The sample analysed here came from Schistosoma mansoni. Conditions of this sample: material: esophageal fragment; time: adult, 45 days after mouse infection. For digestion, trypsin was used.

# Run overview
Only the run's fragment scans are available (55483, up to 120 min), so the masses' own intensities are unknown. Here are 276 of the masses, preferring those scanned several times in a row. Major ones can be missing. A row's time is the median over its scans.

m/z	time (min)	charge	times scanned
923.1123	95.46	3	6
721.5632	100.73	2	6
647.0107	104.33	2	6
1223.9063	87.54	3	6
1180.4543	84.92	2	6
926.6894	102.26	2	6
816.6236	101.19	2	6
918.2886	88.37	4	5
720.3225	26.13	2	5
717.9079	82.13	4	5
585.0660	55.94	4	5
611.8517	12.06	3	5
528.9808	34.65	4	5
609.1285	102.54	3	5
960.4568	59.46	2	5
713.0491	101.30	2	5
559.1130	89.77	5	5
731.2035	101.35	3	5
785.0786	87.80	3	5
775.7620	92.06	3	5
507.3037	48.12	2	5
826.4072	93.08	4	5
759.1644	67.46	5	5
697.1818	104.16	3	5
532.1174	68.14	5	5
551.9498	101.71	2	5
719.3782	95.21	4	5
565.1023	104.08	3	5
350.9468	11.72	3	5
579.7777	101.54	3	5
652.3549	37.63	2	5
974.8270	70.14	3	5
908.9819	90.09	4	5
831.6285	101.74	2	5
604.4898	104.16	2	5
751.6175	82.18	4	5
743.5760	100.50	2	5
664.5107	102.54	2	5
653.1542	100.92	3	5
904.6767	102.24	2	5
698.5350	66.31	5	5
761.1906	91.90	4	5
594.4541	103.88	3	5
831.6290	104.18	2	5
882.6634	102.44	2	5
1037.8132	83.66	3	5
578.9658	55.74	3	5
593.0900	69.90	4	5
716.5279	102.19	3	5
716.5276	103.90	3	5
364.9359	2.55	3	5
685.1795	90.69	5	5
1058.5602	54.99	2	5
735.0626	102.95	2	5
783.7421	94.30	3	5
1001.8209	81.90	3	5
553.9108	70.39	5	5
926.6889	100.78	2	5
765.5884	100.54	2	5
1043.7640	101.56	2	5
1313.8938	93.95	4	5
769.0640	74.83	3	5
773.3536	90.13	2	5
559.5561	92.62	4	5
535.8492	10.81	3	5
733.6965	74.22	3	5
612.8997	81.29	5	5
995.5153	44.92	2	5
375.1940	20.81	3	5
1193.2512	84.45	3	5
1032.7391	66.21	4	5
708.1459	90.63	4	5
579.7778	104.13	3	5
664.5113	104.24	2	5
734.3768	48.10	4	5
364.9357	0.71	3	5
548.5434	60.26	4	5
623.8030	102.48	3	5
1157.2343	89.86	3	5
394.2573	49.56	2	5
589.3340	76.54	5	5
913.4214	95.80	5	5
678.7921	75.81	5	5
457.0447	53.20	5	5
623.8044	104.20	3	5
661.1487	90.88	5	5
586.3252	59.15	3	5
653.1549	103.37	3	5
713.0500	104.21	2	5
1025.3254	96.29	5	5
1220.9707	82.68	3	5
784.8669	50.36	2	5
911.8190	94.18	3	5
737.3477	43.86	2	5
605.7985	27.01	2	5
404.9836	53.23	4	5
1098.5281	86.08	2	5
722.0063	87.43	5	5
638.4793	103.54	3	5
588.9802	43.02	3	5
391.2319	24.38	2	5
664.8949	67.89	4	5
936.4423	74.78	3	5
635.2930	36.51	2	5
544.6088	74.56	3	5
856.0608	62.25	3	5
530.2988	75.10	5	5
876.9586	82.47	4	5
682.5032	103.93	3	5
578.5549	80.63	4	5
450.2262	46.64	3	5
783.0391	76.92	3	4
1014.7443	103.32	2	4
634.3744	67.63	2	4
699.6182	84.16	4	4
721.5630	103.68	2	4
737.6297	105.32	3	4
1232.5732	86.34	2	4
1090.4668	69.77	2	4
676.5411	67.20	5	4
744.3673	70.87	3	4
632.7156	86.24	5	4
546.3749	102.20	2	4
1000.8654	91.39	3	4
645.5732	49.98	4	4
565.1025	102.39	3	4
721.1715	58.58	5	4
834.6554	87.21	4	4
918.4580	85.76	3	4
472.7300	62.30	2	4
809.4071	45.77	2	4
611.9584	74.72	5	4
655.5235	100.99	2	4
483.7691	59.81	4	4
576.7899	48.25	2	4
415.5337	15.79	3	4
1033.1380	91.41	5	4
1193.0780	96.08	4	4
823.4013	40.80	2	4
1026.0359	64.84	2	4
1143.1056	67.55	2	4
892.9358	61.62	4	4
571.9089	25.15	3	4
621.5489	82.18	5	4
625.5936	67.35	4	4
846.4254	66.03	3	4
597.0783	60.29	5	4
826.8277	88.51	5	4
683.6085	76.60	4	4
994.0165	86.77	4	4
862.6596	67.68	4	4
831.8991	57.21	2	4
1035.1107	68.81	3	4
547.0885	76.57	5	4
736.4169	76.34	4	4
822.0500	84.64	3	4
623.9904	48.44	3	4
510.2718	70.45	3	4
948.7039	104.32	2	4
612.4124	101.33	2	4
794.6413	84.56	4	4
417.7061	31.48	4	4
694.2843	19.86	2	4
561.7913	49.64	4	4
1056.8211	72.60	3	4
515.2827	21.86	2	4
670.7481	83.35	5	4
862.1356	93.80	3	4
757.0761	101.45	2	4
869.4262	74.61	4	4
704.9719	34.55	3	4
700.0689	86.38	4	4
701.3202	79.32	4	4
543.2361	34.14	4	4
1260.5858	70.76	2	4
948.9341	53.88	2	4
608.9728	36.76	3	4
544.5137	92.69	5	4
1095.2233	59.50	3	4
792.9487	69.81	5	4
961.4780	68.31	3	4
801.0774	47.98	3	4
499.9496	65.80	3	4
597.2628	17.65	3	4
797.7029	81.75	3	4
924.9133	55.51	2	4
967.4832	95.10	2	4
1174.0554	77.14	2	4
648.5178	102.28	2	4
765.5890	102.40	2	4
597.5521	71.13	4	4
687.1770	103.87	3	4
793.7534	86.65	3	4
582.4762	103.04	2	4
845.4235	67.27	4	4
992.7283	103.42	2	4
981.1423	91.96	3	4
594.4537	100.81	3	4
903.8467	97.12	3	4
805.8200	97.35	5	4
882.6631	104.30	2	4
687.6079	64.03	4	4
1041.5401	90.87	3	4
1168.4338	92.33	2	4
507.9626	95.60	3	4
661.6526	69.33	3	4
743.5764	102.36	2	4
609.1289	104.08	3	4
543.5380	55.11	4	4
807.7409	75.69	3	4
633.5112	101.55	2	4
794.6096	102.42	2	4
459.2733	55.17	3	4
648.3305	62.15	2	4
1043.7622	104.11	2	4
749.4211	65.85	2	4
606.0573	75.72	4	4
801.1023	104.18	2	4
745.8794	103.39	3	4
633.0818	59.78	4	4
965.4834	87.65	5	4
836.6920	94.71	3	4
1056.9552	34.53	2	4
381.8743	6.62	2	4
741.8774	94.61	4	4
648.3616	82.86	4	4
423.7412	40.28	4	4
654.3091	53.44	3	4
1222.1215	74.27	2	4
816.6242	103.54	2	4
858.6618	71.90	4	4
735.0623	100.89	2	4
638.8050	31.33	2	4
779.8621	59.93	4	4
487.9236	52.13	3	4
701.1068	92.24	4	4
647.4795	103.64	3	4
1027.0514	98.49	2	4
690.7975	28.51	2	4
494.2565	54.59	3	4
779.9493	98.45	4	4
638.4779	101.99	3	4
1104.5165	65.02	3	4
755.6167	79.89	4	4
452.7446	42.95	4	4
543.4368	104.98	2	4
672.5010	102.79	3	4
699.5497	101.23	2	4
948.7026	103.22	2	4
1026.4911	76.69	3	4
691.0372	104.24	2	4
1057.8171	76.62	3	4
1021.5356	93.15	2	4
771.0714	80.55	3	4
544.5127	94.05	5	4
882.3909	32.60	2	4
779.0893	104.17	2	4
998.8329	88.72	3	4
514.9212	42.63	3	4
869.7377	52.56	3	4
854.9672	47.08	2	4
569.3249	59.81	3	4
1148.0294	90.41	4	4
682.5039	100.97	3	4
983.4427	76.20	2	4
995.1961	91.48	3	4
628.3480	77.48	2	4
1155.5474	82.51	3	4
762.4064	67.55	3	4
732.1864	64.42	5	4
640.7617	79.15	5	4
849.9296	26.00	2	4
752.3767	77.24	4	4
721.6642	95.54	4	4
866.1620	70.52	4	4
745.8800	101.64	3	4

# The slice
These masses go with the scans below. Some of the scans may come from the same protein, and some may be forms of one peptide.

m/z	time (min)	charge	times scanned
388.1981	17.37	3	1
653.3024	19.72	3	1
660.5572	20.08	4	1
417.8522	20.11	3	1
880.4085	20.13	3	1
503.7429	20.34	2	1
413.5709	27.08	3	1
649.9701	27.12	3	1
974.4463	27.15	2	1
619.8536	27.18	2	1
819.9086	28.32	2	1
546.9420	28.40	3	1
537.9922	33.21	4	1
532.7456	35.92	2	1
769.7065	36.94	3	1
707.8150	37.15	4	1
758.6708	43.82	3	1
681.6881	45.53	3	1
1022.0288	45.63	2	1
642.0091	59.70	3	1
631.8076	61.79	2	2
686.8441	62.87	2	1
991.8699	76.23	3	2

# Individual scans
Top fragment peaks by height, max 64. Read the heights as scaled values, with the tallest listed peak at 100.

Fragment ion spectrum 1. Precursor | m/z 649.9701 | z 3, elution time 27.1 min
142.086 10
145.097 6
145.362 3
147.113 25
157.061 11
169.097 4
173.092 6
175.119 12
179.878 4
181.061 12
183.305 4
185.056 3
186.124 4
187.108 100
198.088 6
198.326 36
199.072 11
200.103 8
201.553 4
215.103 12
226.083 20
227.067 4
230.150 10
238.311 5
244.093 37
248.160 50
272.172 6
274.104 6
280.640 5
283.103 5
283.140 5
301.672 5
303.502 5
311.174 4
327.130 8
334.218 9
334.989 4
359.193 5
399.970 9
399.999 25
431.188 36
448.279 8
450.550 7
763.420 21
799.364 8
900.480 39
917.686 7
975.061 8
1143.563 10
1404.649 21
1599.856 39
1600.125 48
Explained peaks: 147.113 is y(1) +K; 248.160 is y(2) +T; 448.279 is y(4) +SI; 763.420 is y(7) +SLD; 900.480 is y(8) +H; 1143.563 is y(10) +NE; 1404.649 is y(13) +SSS; 244.093 is b(2) +NE; 230.150 is y(2)-H2O; 226.083 is b(2)-H2O; 227.067 is b(2)-NH3; 327.130 is b(3)-H2O
Ranked matches:
* NETAQSSSNEHSLDSITK: 90%

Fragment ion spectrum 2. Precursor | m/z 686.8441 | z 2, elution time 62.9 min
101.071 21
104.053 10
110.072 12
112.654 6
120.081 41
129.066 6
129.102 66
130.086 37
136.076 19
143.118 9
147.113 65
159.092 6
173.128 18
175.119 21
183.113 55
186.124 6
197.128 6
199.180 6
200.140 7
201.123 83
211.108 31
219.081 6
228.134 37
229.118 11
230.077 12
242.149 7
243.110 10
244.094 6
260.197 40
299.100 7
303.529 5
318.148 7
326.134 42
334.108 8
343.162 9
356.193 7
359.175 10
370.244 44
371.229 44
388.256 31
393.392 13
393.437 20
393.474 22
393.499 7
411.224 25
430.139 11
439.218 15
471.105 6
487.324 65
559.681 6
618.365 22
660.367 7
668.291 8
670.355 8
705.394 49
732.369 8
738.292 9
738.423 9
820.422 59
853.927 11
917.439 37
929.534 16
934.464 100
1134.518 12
Explained peaks: 147.113 is y(1) +K; 260.197 is y(2) +I; 388.256 is y(3) +Q; 487.324 is y(4) +V; 618.365 is y(5) +M; 705.394 is y(6) +S; 820.422 is y(7) +D; 934.464 is y(8) +N; 211.108 is b(2) +(pyro)-QV; 326.134 is b(3) +D; 439.218 is b(4) +L; 668.291 is b(6) +ND; 129.102 is y(1)-H2O; 130.086 is y(1)-NH3; 370.244 is y(3)-H2O; 371.229 is y(3)-NH3; 917.439 is y(8)-NH3; 738.292 is b(7)-NH3; 183.113 is a(2); 411.224 is a(4); 200.140 is int. LN-CO; 201.123 is int. DL-CO; 219.081 is int. SM; 228.134 is int. LN; 229.118 is int. DL; 230.077 is int. ND; 242.149 is int. QI; 318.148 is int. SMV; 334.108 is int. DSM; 343.162 is int. DLN; 359.175 is int. MVQ; 101.071 is Imm-Q; 104.053 is Imm-M
Ranked matches:
* (pyro)-QVDLNDSMVQIK: 99%

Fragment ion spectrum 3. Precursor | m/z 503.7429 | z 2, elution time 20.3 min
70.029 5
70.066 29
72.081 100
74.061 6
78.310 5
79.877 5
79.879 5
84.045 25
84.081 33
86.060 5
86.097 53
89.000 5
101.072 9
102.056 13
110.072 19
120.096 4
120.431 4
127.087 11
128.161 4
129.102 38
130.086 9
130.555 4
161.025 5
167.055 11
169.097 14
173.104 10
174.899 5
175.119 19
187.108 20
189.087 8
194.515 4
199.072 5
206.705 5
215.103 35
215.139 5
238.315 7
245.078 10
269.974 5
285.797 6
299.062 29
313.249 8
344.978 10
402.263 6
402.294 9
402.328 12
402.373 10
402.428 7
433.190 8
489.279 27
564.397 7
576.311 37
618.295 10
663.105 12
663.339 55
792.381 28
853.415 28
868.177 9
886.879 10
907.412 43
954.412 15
Explained peaks: 175.119 is y(1) +R; 489.279 is y(5); 576.311 is y(6) +S; 663.339 is y(7) +S; 792.381 is y(8) +E; 907.412 is y(9) +D; 215.103 is b(2) +VD; 187.108 is a(2); 245.078 is int. DE; 72.081 is Imm-V; 84.045 is Imm-E-H2O; 86.097 is Imm-L/I; 102.056 is Imm-E
Ranked matches:
* VDESSGSIGR: 99%

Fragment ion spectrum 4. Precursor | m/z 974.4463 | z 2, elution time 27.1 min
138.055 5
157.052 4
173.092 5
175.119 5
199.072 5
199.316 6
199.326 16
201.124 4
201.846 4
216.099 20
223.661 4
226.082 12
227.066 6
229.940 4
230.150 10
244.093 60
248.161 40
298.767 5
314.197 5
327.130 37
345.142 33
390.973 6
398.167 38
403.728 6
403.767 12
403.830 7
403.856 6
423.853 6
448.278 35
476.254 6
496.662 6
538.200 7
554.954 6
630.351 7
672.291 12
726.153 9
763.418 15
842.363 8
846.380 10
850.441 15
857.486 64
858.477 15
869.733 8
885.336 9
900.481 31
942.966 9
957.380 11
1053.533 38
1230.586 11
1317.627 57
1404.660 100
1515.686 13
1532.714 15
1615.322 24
Same neutral mass as scan 1, at another charge and at about the same time. Shared peaks include that scan's b(2), y(2), y(4), y(7), y(8) and y(13).
Explained peaks: 248.161 is y(2) +TK; 448.278 is y(4) +SI; 763.418 is y(7) +SLD; 900.481 is y(8) +H; 1230.586 is y(11) +SNE; 1317.627 is y(12) +S; 1404.660 is y(13) +S; 1532.714 is y(14) +Q; 244.093 is b(2) +NE; 345.142 is b(3) +T; 230.150 is y(2)-H2O; 1515.686 is y(14)-NH3; 226.082 is b(2)-H2O; 227.066 is b(2)-NH3; 327.130 is b(3)-H2O; 398.167 is b(4)-H2O; 842.363 is b(16)-NH3^2; 216.099 is a(2); 173.092 is int. TA; 201.124 is int. SL
Ranked matches:
* NETAQSSSNEHSLDSITK: 99%

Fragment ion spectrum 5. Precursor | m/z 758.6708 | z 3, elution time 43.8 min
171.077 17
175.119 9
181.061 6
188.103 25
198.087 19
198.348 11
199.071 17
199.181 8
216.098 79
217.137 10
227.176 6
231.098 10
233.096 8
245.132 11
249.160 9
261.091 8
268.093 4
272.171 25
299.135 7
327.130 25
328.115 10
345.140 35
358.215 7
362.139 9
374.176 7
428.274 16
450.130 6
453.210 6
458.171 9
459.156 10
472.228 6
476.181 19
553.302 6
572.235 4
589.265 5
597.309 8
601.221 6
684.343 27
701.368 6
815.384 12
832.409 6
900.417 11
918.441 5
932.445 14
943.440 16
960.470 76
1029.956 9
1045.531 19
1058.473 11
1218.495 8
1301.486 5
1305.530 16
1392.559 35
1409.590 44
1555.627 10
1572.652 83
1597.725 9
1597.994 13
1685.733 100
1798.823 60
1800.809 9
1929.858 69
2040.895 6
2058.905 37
Explained peaks: 175.119 is y(1) +R; 272.171 is y(2) +P; 428.274 is y(3) +R; 701.368 is y(6) +SGE; 832.409 is y(7) +M; 960.470 is y(8) +Q; 1409.590 is y(12); 1572.652 is y(13) +Y; 1685.733 is y(14) +L; 1798.823 is y(15) +L; 1929.858 is y(16) +M; 2058.905 is y(17) +E; 1029.956 is y(17)^2; 216.098 is b(2) +NT; 345.140 is b(3) +E; 476.181 is b(4) +M; 589.265 is b(5) +L; 597.309 is y(5)-NH3; 815.384 is y(7)-NH3; 943.440 is y(8)-NH3; 472.228 is y(8)-NH3^2; 1058.473 is y(9)-NH3; 1218.495 is y(10)-NH3; 1305.530 is y(11)-NH3; 1392.559 is y(12)-NH3; 2040.895 is y(17)-H2O; 198.087 is b(2)-H2O; 199.071 is b(2)-NH3; 327.130 is b(3)-H2O; 328.115 is b(3)-NH3; 458.171 is b(4)-H2O; 459.156 is b(4)-NH3; 572.235 is b(5)-NH3; 684.343 is b(6)-H2O; 1555.627 is b(13)-H2O; 188.103 is a(2); 199.181 is int. LL-CO; 217.137 is int. ML-CO; 227.176 is int. LL; 231.098 is int. TE; 233.096 is int. EM-CO; 245.132 is int. ML; 261.091 is int. EM; 358.215 is int. MLL; 362.139 is int. TEM; 374.176 is int. EML; 450.130 is int. SSC(cam)D
Ranked matches:
* NTEMLLYSSC(cam)DQMSGERPR: 99%

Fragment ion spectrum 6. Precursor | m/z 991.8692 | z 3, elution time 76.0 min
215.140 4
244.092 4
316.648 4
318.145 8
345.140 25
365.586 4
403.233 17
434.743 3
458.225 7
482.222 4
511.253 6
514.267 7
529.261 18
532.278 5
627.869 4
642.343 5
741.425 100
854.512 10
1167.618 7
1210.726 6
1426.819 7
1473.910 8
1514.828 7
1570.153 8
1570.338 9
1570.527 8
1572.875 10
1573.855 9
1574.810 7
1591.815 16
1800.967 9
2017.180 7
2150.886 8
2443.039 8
Explained peaks: 741.425 is y(7); 854.512 is y(8) +L; 1572.875 is y(14); 345.140 is b(3) +TDQ; 458.225 is b(4) +I; 529.261 is b(5) +A; 642.343 is b(6) +I; 511.253 is b(5)-H2O; 215.140 is int. IT; 244.092 is int. DQ; 318.145 is int. PYG; 532.278 is int. PYGIT
Ranked matches:
* TDQIAIPYGITIDFDTLNKLPPSATLR: 90%

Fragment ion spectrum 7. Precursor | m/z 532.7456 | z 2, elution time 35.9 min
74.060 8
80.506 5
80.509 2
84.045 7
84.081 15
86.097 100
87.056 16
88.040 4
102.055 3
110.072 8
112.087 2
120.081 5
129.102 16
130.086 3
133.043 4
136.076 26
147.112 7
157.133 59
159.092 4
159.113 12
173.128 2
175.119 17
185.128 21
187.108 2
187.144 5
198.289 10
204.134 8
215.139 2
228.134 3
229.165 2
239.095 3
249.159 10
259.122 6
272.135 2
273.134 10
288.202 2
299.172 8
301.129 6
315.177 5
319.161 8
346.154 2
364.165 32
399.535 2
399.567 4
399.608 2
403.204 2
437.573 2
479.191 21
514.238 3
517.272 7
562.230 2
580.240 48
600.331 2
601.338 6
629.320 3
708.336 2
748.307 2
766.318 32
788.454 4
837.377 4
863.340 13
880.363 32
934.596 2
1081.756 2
Explained peaks: 147.112 is y(1) +K; 204.134 is y(2) +G; 364.165 is y(3) +C(cam); 479.191 is y(4) +D; 580.240 is y(5) +T; 766.318 is y(6) +W; 880.363 is y(7) +N; 185.128 is b(2) +AL; 299.172 is b(3) +N; 129.102 is y(1)-H2O; 130.086 is y(1)-NH3; 187.108 is y(2)-NH3; 346.154 is y(3)-H2O; 562.230 is y(5)-H2O; 748.307 is y(6)-H2O; 863.340 is y(7)-NH3; 157.133 is a(2); 228.134 is int. LN; 273.134 is int. NW-CO; 301.129 is int. NW; 74.060 is Imm-T; 84.081 is Imm-K-NH3; 86.097 is Imm-L/I; 87.056 is Imm-N; 88.040 is Imm-D; 133.043 is Imm-C(cam); 159.092 is Imm-W
Ranked matches:
* ALNWTDC(cam)GK: 99%

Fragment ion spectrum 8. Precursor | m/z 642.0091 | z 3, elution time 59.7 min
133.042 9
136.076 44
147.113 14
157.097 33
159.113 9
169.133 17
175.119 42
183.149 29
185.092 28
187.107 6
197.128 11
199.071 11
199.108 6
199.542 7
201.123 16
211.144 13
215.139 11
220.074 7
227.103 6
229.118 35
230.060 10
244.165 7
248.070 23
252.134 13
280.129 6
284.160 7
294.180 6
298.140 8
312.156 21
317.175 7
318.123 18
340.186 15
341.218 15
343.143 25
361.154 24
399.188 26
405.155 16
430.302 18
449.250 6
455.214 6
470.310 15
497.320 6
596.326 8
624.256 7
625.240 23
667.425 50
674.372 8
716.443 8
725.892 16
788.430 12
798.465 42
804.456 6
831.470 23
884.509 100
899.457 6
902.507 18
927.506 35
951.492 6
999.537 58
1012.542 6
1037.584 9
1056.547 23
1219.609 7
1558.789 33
Explained peaks: 175.119 is y(1) +R; 470.310 is y(4) +PVV; 716.443 is y(6) +FV; 831.470 is y(7) +D; 902.507 is y(8) +A; 725.892 is y(13)^2; 248.070 is b(2) +C(cam)S; 361.154 is b(3) +L; 230.060 is b(2)-H2O; 343.143 is b(3)-H2O; 133.042 is a(1); 220.074 is a(2)
Ranked matches:
* C(cam)SLLPLSNHADFVPVVR: 99%
Probable second peptide in the scan: ESVELPLTHPELYEEMGIRPPK (4+, m/z 641.83): 147.113 is y(1); 244.165 is y(2); 341.218 is y(3); 497.320 is y(4); 667.425 is y(6); 798.465 is y(7); 927.506 is y(8); 1056.547 is y(9); 1219.609 is y(10); 1558.789 is y(13)

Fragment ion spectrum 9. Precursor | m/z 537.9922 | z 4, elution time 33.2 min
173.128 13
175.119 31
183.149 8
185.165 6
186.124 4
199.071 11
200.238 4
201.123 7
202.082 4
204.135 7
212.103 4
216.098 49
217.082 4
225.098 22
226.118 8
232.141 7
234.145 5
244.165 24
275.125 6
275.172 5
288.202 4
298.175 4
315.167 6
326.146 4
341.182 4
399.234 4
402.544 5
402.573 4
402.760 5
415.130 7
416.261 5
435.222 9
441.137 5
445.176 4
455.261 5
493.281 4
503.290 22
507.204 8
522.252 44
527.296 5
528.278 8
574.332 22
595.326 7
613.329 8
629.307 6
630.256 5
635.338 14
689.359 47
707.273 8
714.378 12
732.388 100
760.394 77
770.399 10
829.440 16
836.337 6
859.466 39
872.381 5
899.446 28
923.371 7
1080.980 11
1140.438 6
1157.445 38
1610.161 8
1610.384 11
Explained peaks: 234.145 is y(2) +SK; 435.222 is y(4) +SN; 522.252 is y(5) +S; 635.338 is y(6) +L; 732.388 is y(7) +P; 829.440 is y(8) +P; 225.098 is b(2) +SH; 326.146 is b(3) +T; 707.273 is b(6) +EHD; 1157.445 is b(10); 714.378 is y(7)-H2O; 836.337 is b(7)-H2O; 923.371 is b(8)-H2O; 298.175 is int. PLS
Ranked matches:
* SHTEHDFSSEYPPLSSNSK: 99%
Probable second peptide in the scan: TNVADALQSR (2+, m/z 537.78): 175.119 is y(1); 216.098 is b(2); 315.167 is b(3); 503.290 is y(4); 574.332 is y(5); 689.359 is y(6); 760.394 is y(7); 859.466 is y(8)

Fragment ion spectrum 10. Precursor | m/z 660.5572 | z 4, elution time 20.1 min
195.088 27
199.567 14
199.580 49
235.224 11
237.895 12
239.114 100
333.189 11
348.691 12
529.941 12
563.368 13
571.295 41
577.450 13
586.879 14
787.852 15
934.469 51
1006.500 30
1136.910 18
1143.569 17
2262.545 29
Explained peaks: 333.189 is y(3) +ASR; 571.295 is y(5) +TH; 787.852 is y(14)^2; 239.114 is b(2) +TH
Ranked matches:
* THQYTTPVHGEQTDESKETHASR: 60%

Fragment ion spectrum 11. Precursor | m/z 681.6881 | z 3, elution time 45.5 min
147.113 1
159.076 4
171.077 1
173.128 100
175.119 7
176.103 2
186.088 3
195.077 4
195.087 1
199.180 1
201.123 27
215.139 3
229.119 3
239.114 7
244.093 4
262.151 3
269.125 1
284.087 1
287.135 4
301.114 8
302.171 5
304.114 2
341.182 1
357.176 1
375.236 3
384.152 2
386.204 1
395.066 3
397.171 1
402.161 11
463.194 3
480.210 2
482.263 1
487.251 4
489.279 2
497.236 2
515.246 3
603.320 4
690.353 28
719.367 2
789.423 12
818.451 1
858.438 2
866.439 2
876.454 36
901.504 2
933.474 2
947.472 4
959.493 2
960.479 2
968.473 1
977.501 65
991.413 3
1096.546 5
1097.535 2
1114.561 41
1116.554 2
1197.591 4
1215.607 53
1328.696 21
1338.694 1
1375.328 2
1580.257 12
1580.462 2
Explained peaks: 175.119 is y(1) +R; 262.151 is y(2) +S; 375.236 is y(3) +L; 489.279 is y(4) +N; 603.320 is y(5) +N; 690.353 is y(6) +S; 789.423 is y(7) +V; 876.454 is y(8) +S; 977.501 is y(9) +T; 1114.561 is y(10) +H; 1215.607 is y(11) +T; 1328.696 is y(12) +L; 201.123 is b(2) +SL; 302.171 is b(3) +T; 487.251 is b(5) +GQ; 858.438 is y(8)-H2O; 959.493 is y(9)-H2O; 960.479 is y(9)-NH3; 1096.546 is y(10)-H2O; 1097.535 is y(10)-NH3; 1197.591 is y(11)-H2O; 341.182 is b(4)-H2O; 173.128 is a(2); 159.076 is int. TG; 186.088 is int. GQ; 215.139 is int. LT; 229.119 is int. DI; 239.114 is int. TH; 244.093 is int. QD; 269.125 is int. TGQ-H2O; 287.135 is int. TGQ; 301.114 is int. GQD; 357.176 is int. QDI; 402.161 is int. TGQD
Ranked matches:
* SLTGQDILTHTSVSNNLSR: 99%

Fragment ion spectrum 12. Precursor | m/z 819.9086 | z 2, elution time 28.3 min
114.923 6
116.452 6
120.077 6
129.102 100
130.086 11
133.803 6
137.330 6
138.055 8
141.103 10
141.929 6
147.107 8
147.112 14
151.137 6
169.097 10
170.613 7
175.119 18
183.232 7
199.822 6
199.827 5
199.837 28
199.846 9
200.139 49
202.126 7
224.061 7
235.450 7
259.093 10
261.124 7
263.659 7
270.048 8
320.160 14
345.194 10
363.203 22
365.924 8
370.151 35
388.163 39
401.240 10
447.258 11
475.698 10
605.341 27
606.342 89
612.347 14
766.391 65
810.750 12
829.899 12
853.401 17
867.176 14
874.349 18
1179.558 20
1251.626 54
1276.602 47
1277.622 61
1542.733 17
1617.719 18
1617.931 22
Explained peaks: 147.112 is y(1) +K; 447.258 is y(4) +TAQ; 1179.558 is y(10); 1276.602 is y(11) +P; 200.139 is b(2) +AK; 363.203 is b(3) +Y; 129.102 is y(1)-H2O; 130.086 is y(1)-NH3; 345.194 is b(3)-H2O
Ranked matches:
* AKYPAFEQQETAQK: 90%

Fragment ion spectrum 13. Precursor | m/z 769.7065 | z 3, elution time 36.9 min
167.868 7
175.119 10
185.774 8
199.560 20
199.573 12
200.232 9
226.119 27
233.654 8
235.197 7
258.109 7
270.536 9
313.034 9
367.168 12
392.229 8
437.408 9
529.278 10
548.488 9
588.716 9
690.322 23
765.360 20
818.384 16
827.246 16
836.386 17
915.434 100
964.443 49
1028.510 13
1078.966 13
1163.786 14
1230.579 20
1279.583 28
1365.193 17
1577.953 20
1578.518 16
Explained peaks: 690.322 is y(6); 818.384 is y(7) +Q; 915.434 is y(8) +P; 1028.510 is y(9) +L; 1230.579 is y(11) +SD; 765.360 is b(7); 836.386 is b(8) +A; 964.443 is b(9) +Q; 1279.583 is b(12) +LSD; 226.119 is int. PQ
Ranked matches:
* IHPQDSSAQLSDLPQTANC(cam)PK: 90%

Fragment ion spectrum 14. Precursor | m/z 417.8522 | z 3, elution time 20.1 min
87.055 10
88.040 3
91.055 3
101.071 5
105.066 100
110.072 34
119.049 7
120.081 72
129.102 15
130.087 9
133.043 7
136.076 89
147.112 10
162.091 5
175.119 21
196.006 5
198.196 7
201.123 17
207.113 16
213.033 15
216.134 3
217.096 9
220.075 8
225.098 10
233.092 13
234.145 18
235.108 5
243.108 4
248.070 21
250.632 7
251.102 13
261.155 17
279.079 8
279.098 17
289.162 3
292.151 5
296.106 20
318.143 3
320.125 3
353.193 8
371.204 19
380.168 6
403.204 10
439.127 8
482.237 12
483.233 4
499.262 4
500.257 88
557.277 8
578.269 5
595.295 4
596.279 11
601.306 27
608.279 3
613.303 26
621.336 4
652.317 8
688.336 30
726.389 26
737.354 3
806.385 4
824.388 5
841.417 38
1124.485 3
Explained peaks: 147.112 is y(1) +K; 234.145 is y(2) +S; 371.204 is y(3) +H; 499.262 is y(4) +Q; 613.303 is y(5) +N; 726.389 is y(6) +L; 841.417 is y(7) +D; 248.070 is b(2) +SC(cam); 129.102 is y(1)-H2O; 130.087 is y(1)-NH3; 216.134 is y(2)-H2O; 353.193 is y(3)-H2O; 482.237 is y(4)-NH3; 595.295 is y(5)-H2O; 596.279 is y(5)-NH3; 824.388 is y(7)-NH3; 220.075 is a(2); 380.168 is int. NQH; 439.127 is int. C(cam)YD; 87.055 is Imm-N; 88.040 is Imm-D; 101.071 is Imm-Q; 110.072 is Imm-H; 133.043 is Imm-C(cam); 136.076 is Imm-Y
Ranked matches:
* SC(cam)YDLNQHSK: 99%
Probable second peptide in the scan: FSTPNNR (2+, m/z 418.21): 175.119 is y(1); 235.108 is b(2); 289.162 is y(2); 403.204 is y(3); 500.257 is y(4); 601.306 is y(5); 688.336 is y(6)

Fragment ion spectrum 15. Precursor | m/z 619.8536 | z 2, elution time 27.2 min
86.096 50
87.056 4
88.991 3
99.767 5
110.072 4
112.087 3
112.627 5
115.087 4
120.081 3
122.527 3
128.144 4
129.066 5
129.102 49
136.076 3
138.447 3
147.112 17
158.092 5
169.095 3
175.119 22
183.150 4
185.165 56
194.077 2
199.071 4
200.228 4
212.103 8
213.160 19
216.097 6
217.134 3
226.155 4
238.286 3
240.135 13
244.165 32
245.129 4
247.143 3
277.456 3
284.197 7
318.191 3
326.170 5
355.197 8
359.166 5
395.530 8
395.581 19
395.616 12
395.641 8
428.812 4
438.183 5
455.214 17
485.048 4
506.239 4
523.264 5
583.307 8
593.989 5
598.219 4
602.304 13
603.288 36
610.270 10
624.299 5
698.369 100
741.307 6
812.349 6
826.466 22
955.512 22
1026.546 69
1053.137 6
Explained peaks: 147.112 is y(1) +K; 244.165 is y(2) +P; 698.369 is y(6); 826.466 is y(7) +K; 955.512 is y(8) +E; 1026.546 is y(9) +A; 213.160 is b(2) +LV; 284.197 is b(3) +A; 129.102 is y(1)-H2O; 226.155 is y(2)-H2O; 355.197 is y(3)-H2O; 583.307 is y(5)-H2O; 185.165 is a(2); 326.170 is int. PLD; 455.214 is int. PLDE; 86.096 is Imm-L/I
Ranked matches:
* LVAEKPLDEPK: 99%
Probable second peptide in the scan: TNPNAMATC(cam)MK (2+, m/z 619.77): 216.097 is b(2); 438.183 is y(3); 610.270 is y(5); 741.307 is y(6); 812.349 is y(7)

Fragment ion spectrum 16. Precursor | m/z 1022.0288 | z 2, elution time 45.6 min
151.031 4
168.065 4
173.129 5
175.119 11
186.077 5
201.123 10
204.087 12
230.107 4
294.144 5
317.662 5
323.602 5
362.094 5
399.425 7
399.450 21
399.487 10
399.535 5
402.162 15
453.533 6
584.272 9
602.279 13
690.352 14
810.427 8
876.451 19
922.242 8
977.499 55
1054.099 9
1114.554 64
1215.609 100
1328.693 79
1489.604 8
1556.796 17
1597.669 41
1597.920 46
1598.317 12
The same neutral mass as scan 11, at another charge and at about the same time. The peaks in common include that scan's b(2), y(1), y(6), y(8), y(9), y(10), y(11) and y(12).
Explained peaks: 175.119 is y(1) +R; 690.352 is y(6); 876.451 is y(8) +SV; 977.499 is y(9) +T; 1114.554 is y(10) +H; 1215.609 is y(11) +T; 1328.693 is y(12) +L; 1556.796 is y(14) +DI; 201.123 is b(2) +SL; 602.279 is b(6); 584.272 is b(6)-H2O; 810.427 is b(8)-H2O; 173.129 is a(2); 402.162 is int. TGQD
Ranked matches:
* SLTGQDILTHTSVSNNLSR: 99%

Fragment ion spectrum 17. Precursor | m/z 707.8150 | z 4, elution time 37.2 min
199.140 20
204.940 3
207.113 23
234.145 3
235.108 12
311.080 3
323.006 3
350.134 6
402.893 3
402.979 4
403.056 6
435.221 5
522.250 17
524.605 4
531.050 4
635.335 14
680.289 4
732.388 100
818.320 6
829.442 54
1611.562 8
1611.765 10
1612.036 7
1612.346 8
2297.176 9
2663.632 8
Compared with scan 9, this peptide measures about 679.29 Da heavier. Recurring here: that scan's y(2), y(4), y(5), y(6), y(7) and y(8).
Explained peaks: 234.145 is y(2) +SK; 435.221 is y(4) +SN; 522.250 is y(5) +S; 635.335 is y(6) +L; 732.388 is y(7) +P; 829.442 is y(8) +P; 235.108 is b(2) +SF; 350.134 is b(3) +D; 680.289 is b(6) +SDK; 207.113 is a(2)
Ranked matches:
* SFDSDKSHTEHDFSSEYPPLSSNSK: 90%

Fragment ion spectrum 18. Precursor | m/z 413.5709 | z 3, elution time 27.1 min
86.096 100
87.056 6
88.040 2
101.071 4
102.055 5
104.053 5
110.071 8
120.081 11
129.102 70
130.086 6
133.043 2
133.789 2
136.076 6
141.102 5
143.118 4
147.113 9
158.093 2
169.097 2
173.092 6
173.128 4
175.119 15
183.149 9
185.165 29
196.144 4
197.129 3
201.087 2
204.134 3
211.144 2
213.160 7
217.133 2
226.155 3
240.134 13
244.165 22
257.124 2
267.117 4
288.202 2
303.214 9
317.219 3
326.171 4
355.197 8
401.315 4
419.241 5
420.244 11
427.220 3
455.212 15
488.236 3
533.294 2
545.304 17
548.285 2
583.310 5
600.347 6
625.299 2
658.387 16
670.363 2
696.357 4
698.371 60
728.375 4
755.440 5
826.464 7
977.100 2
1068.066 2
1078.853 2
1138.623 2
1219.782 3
Same neutral mass as scan 15, at another charge and at about the same time. The peaks in common include scan 15's b(2), y(1), y(2), y(6) and y(7).
Explained peaks: 147.113 is y(1) +K; 244.165 is y(2) +P; 488.236 is y(4) +DE; 698.371 is y(6) +PL; 826.464 is y(7) +K; 213.160 is b(2) +LV; 129.102 is y(1)-H2O; 130.086 is y(1)-NH3; 226.155 is y(2)-H2O; 355.197 is y(3)-H2O; 583.310 is y(5)-H2O; 185.165 is a(2); 173.092 is int. AE-CO; 183.149 is int. PL-CO; 201.087 is int. AE; 211.144 is int. PL; 326.171 is int. PLD; 455.212 is int. PLDE; 86.096 is Imm-L/I; 88.040 is Imm-D; 102.055 is Imm-E
Ranked matches:
* LVAEKPLDEPK: 99%

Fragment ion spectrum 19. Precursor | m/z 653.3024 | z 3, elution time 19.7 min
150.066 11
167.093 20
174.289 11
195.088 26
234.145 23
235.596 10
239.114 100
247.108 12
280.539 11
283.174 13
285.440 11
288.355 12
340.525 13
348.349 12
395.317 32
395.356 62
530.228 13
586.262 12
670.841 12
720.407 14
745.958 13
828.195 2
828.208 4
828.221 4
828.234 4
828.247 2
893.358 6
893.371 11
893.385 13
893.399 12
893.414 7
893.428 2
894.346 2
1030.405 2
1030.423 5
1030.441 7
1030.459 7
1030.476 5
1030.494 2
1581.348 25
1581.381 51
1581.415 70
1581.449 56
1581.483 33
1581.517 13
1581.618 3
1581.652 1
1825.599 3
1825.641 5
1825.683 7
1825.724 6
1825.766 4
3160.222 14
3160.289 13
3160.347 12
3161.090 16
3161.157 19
Explained peaks: 234.145 is y(2) +SK; 893.385 is y(8); 1030.441 is y(9) +H; 239.114 is b(2) +TH
Ranked matches:
* THQYTTPVHGEQTDESK: 90%

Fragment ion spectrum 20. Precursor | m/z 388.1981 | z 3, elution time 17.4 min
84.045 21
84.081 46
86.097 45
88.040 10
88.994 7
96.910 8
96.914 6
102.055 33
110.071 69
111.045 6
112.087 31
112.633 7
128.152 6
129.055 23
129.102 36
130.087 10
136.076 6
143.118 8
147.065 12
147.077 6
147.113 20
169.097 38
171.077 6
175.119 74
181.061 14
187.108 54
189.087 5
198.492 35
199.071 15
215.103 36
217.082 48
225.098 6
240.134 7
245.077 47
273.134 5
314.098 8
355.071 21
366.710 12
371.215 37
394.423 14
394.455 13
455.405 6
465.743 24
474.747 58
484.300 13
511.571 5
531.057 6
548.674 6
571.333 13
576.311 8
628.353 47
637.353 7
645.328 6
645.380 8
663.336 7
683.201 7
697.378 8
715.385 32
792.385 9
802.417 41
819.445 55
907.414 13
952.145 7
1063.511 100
Against scan 3, the neutral mass is about 156.10 Da heavier. The peaks in common include scan 3's b(2) and y(1). Moved by the same mass: that scan's y(5) to 645.380 (y(6) here), y(7) to 819.445 (y(8) here), y(9) to 1063.511 (y(10) here).
Explained peaks: 175.119 is y(1) +R; 645.380 is y(6); 366.710 is y(7)^2 +S; 819.445 is y(8) +S; 474.747 is y(9)^2 +E; 1063.511 is y(10) +D; 215.103 is b(2) +VD; 371.215 is y(3)-NH3; 484.300 is y(4)-NH3; 571.333 is y(5)-NH3; 628.353 is y(6)-NH3; 715.385 is y(7)-NH3; 802.417 is y(8)-NH3; 465.743 is y(9)-H2O^2; 187.108 is a(2); 189.087 is int. ES-CO; 199.071 is int. ES-H2O; 217.082 is int. ES; 245.077 is int. DE; 84.045 is Imm-E-H2O; 86.097 is Imm-L/I; 88.040 is Imm-D; 102.055 is Imm-E; 112.087 is Imm-R-NH3
Ranked matches:
* VDESSGSIGRR: 98%

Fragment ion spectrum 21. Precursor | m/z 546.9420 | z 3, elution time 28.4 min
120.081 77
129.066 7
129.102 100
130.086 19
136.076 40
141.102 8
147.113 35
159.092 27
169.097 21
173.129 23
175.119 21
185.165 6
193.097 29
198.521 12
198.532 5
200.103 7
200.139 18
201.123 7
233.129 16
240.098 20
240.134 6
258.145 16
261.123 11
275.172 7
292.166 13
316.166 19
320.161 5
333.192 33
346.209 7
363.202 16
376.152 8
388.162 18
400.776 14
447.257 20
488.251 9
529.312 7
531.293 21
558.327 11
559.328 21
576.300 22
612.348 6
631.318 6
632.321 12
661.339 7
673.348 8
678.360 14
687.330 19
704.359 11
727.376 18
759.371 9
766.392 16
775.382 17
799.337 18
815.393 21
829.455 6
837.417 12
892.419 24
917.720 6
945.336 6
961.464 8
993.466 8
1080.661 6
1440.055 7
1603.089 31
Same neutral mass as scan 12, in a different charge state and at about the same time. Shared peaks include that scan's b(2), b(3), y(1) and y(4).
Explained peaks: 147.113 is y(1) +K; 275.172 is y(2) +Q; 346.209 is y(3) +A; 447.257 is y(4) +T; 576.300 is y(5) +E; 704.359 is y(6) +Q; 961.464 is y(8) +EQ; 200.139 is b(2) +AK; 363.202 is b(3) +Y; 531.293 is b(5) +PA; 678.360 is b(6) +F; 129.102 is y(1)-H2O; 130.086 is y(1)-NH3; 258.145 is y(2)-NH3; 687.330 is y(6)-NH3; 815.393 is y(7)-NH3; 775.382 is y(13)-H2O^2; 661.339 is b(6)-NH3; 316.166 is int. PAF; 120.081 is Imm-F; 136.076 is Imm-Y
Ranked matches:
* AKYPAFEQQETAQK: 99%

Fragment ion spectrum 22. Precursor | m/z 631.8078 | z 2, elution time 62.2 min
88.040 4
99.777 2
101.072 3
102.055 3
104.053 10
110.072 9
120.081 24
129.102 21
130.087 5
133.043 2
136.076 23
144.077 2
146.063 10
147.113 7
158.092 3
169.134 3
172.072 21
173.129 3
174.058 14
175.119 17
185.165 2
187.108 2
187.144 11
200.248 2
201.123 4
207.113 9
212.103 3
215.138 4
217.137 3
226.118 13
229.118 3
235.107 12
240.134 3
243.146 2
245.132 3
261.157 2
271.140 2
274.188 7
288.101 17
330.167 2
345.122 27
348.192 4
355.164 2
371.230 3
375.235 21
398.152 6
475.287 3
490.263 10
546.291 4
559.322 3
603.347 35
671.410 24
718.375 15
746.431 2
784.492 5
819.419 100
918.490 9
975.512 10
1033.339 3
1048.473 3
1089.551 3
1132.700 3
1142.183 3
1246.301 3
Explained peaks: 175.119 is y(1) +R; 375.235 is y(3) +SL; 490.263 is y(4) +D; 603.347 is y(5) +I; 718.375 is y(6) +D; 819.419 is y(7) +T; 918.490 is y(8) +V; 975.512 is y(9) +G; 1089.551 is y(10) +N; 174.058 is b(1) +(ac)-M; 288.101 is b(2) +N; 345.122 is b(3) +G; 158.092 is y(1)-NH3; 146.063 is a(1); 144.077 is int. NG-CO; 172.072 is int. NG; 173.129 is int. VT-CO; 201.123 is int. VT; 229.118 is int. DI; 271.140 is int. NGV; 330.167 is int. TDI; 88.040 is Imm-D; 104.053 is Imm-M
Ranked matches:
* (ac)-MNGVTDIDSLR: 99%
Probable second peptide in the scan: YALMLPVTLNK (2+, m/z 631.86): 147.113 is y(1); 235.107 is b(2); 261.157 is y(2); 348.192 is b(3); 475.287 is y(4); 671.410 is y(6); 784.492 is y(7)

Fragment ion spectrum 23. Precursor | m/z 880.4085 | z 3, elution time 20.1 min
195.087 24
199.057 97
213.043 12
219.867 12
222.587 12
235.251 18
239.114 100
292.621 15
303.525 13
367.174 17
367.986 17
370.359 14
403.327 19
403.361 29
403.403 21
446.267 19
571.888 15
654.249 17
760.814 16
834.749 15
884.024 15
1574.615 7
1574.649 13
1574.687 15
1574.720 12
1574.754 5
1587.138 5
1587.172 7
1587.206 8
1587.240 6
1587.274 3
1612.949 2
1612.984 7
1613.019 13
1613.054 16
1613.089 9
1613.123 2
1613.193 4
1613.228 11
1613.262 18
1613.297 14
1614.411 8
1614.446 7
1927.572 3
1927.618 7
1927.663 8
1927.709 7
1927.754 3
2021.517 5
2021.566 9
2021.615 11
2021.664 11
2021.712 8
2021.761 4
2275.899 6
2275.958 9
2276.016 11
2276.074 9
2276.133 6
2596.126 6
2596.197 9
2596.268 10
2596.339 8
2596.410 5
Explained peaks: 1574.720 is y(14); 239.114 is b(2) +TH; 367.174 is b(3) +Q
Ranked matches:
* THQYTTPVHGEQTDESKETHASR: 60%

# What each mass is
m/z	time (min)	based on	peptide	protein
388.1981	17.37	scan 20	VDESSGSIGRR	Glycine--tRNA ligase (A0A3Q0KEV1)
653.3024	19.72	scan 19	THQYTTPVHGEQTDESK	Glycine--tRNA ligase (A0A3Q0KEV1)
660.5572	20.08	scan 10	THQYTTPVHGEQTDESKETHASR (uncertain)	Glycine--tRNA ligase (A0A3Q0KEV1), if the peptide is right
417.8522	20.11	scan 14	SC(cam)YDLNQHSK	Glycine--tRNA ligase (A0A3Q0KEV1)
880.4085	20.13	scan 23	THQYTTPVHGEQTDESKETHASR (uncertain)	Glycine--tRNA ligase (A0A3Q0KEV1), if the peptide is right
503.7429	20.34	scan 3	VDESSGSIGR	Glycine--tRNA ligase (A0A3Q0KEV1)
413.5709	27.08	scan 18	LVAEKPLDEPK	Glycine--tRNA ligase (A0A3Q0KEV1)
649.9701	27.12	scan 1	NETAQSSSNEHSLDSITK	Glycine--tRNA ligase (A0A3Q0KEV1)
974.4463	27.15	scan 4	NETAQSSSNEHSLDSITK	Glycine--tRNA ligase (A0A3Q0KEV1)
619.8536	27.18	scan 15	LVAEKPLDEPK	Glycine--tRNA ligase (A0A3Q0KEV1)
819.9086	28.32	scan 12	AKYPAFEQQETAQK	Glycine--tRNA ligase (A0A3Q0KEV1)
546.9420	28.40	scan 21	AKYPAFEQQETAQK	Glycine--tRNA ligase (A0A3Q0KEV1)
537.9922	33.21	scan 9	SHTEHDFSSEYPPLSSNSK	Glycine--tRNA ligase (A0A3Q0KEV1)
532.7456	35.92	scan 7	ALNWTDC(cam)GK	Glycine--tRNA ligase (A0A3Q0KEV1)
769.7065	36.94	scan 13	IHPQDSSAQLSDLPQTANC(cam)PK	Glycine--tRNA ligase (A0A3Q0KEV1)
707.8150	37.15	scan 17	SFDSDKSHTEHDFSSEYPPLSSNSK	Glycine--tRNA ligase (A0A3Q0KEV1)
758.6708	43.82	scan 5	NTEMLLYSSC(cam)DQMSGERPR	Glycine--tRNA ligase (A0A3Q0KEV1)
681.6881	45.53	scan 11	SLTGQDILTHTSVSNNLSR	Glycine--tRNA ligase (A0A3Q0KEV1)
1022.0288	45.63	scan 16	SLTGQDILTHTSVSNNLSR	Glycine--tRNA ligase (A0A3Q0KEV1)
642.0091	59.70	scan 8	C(cam)SLLPLSNHADFVPVVR	Glycine--tRNA ligase (A0A3Q0KEV1)
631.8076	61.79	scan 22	(ac)-MNGVTDIDSLR	Glycine--tRNA ligase (A0A3Q0KEV1)
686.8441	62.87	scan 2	(pyro)-QVDLNDSMVQIK	Glycine--tRNA ligase (A0A3Q0KEV1)
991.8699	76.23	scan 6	TDQIAIPYGITIDFDTLNKLPPSATLR	Glycine--tRNA ligase (A0A3Q0KEV1)

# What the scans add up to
- Scans 1, 2, 3, 4, 5, 6, 7, 8, 9, 11, 12, 13, 14, 15, 16, 17, 18, 19, 20, 21 and 22: 17 peptides of Glycine--tRNA ligase (A0A3Q0KEV1). These scans cover residues 1-11, 313-331, 408-417, 423-433, 491-502, 559-575, 590-600, 604-630, 664-695, 716-732, 743-751, 766-784, 812-832 and 843-867 of its 1278 residues. Scans 10 and 23 may belong here too.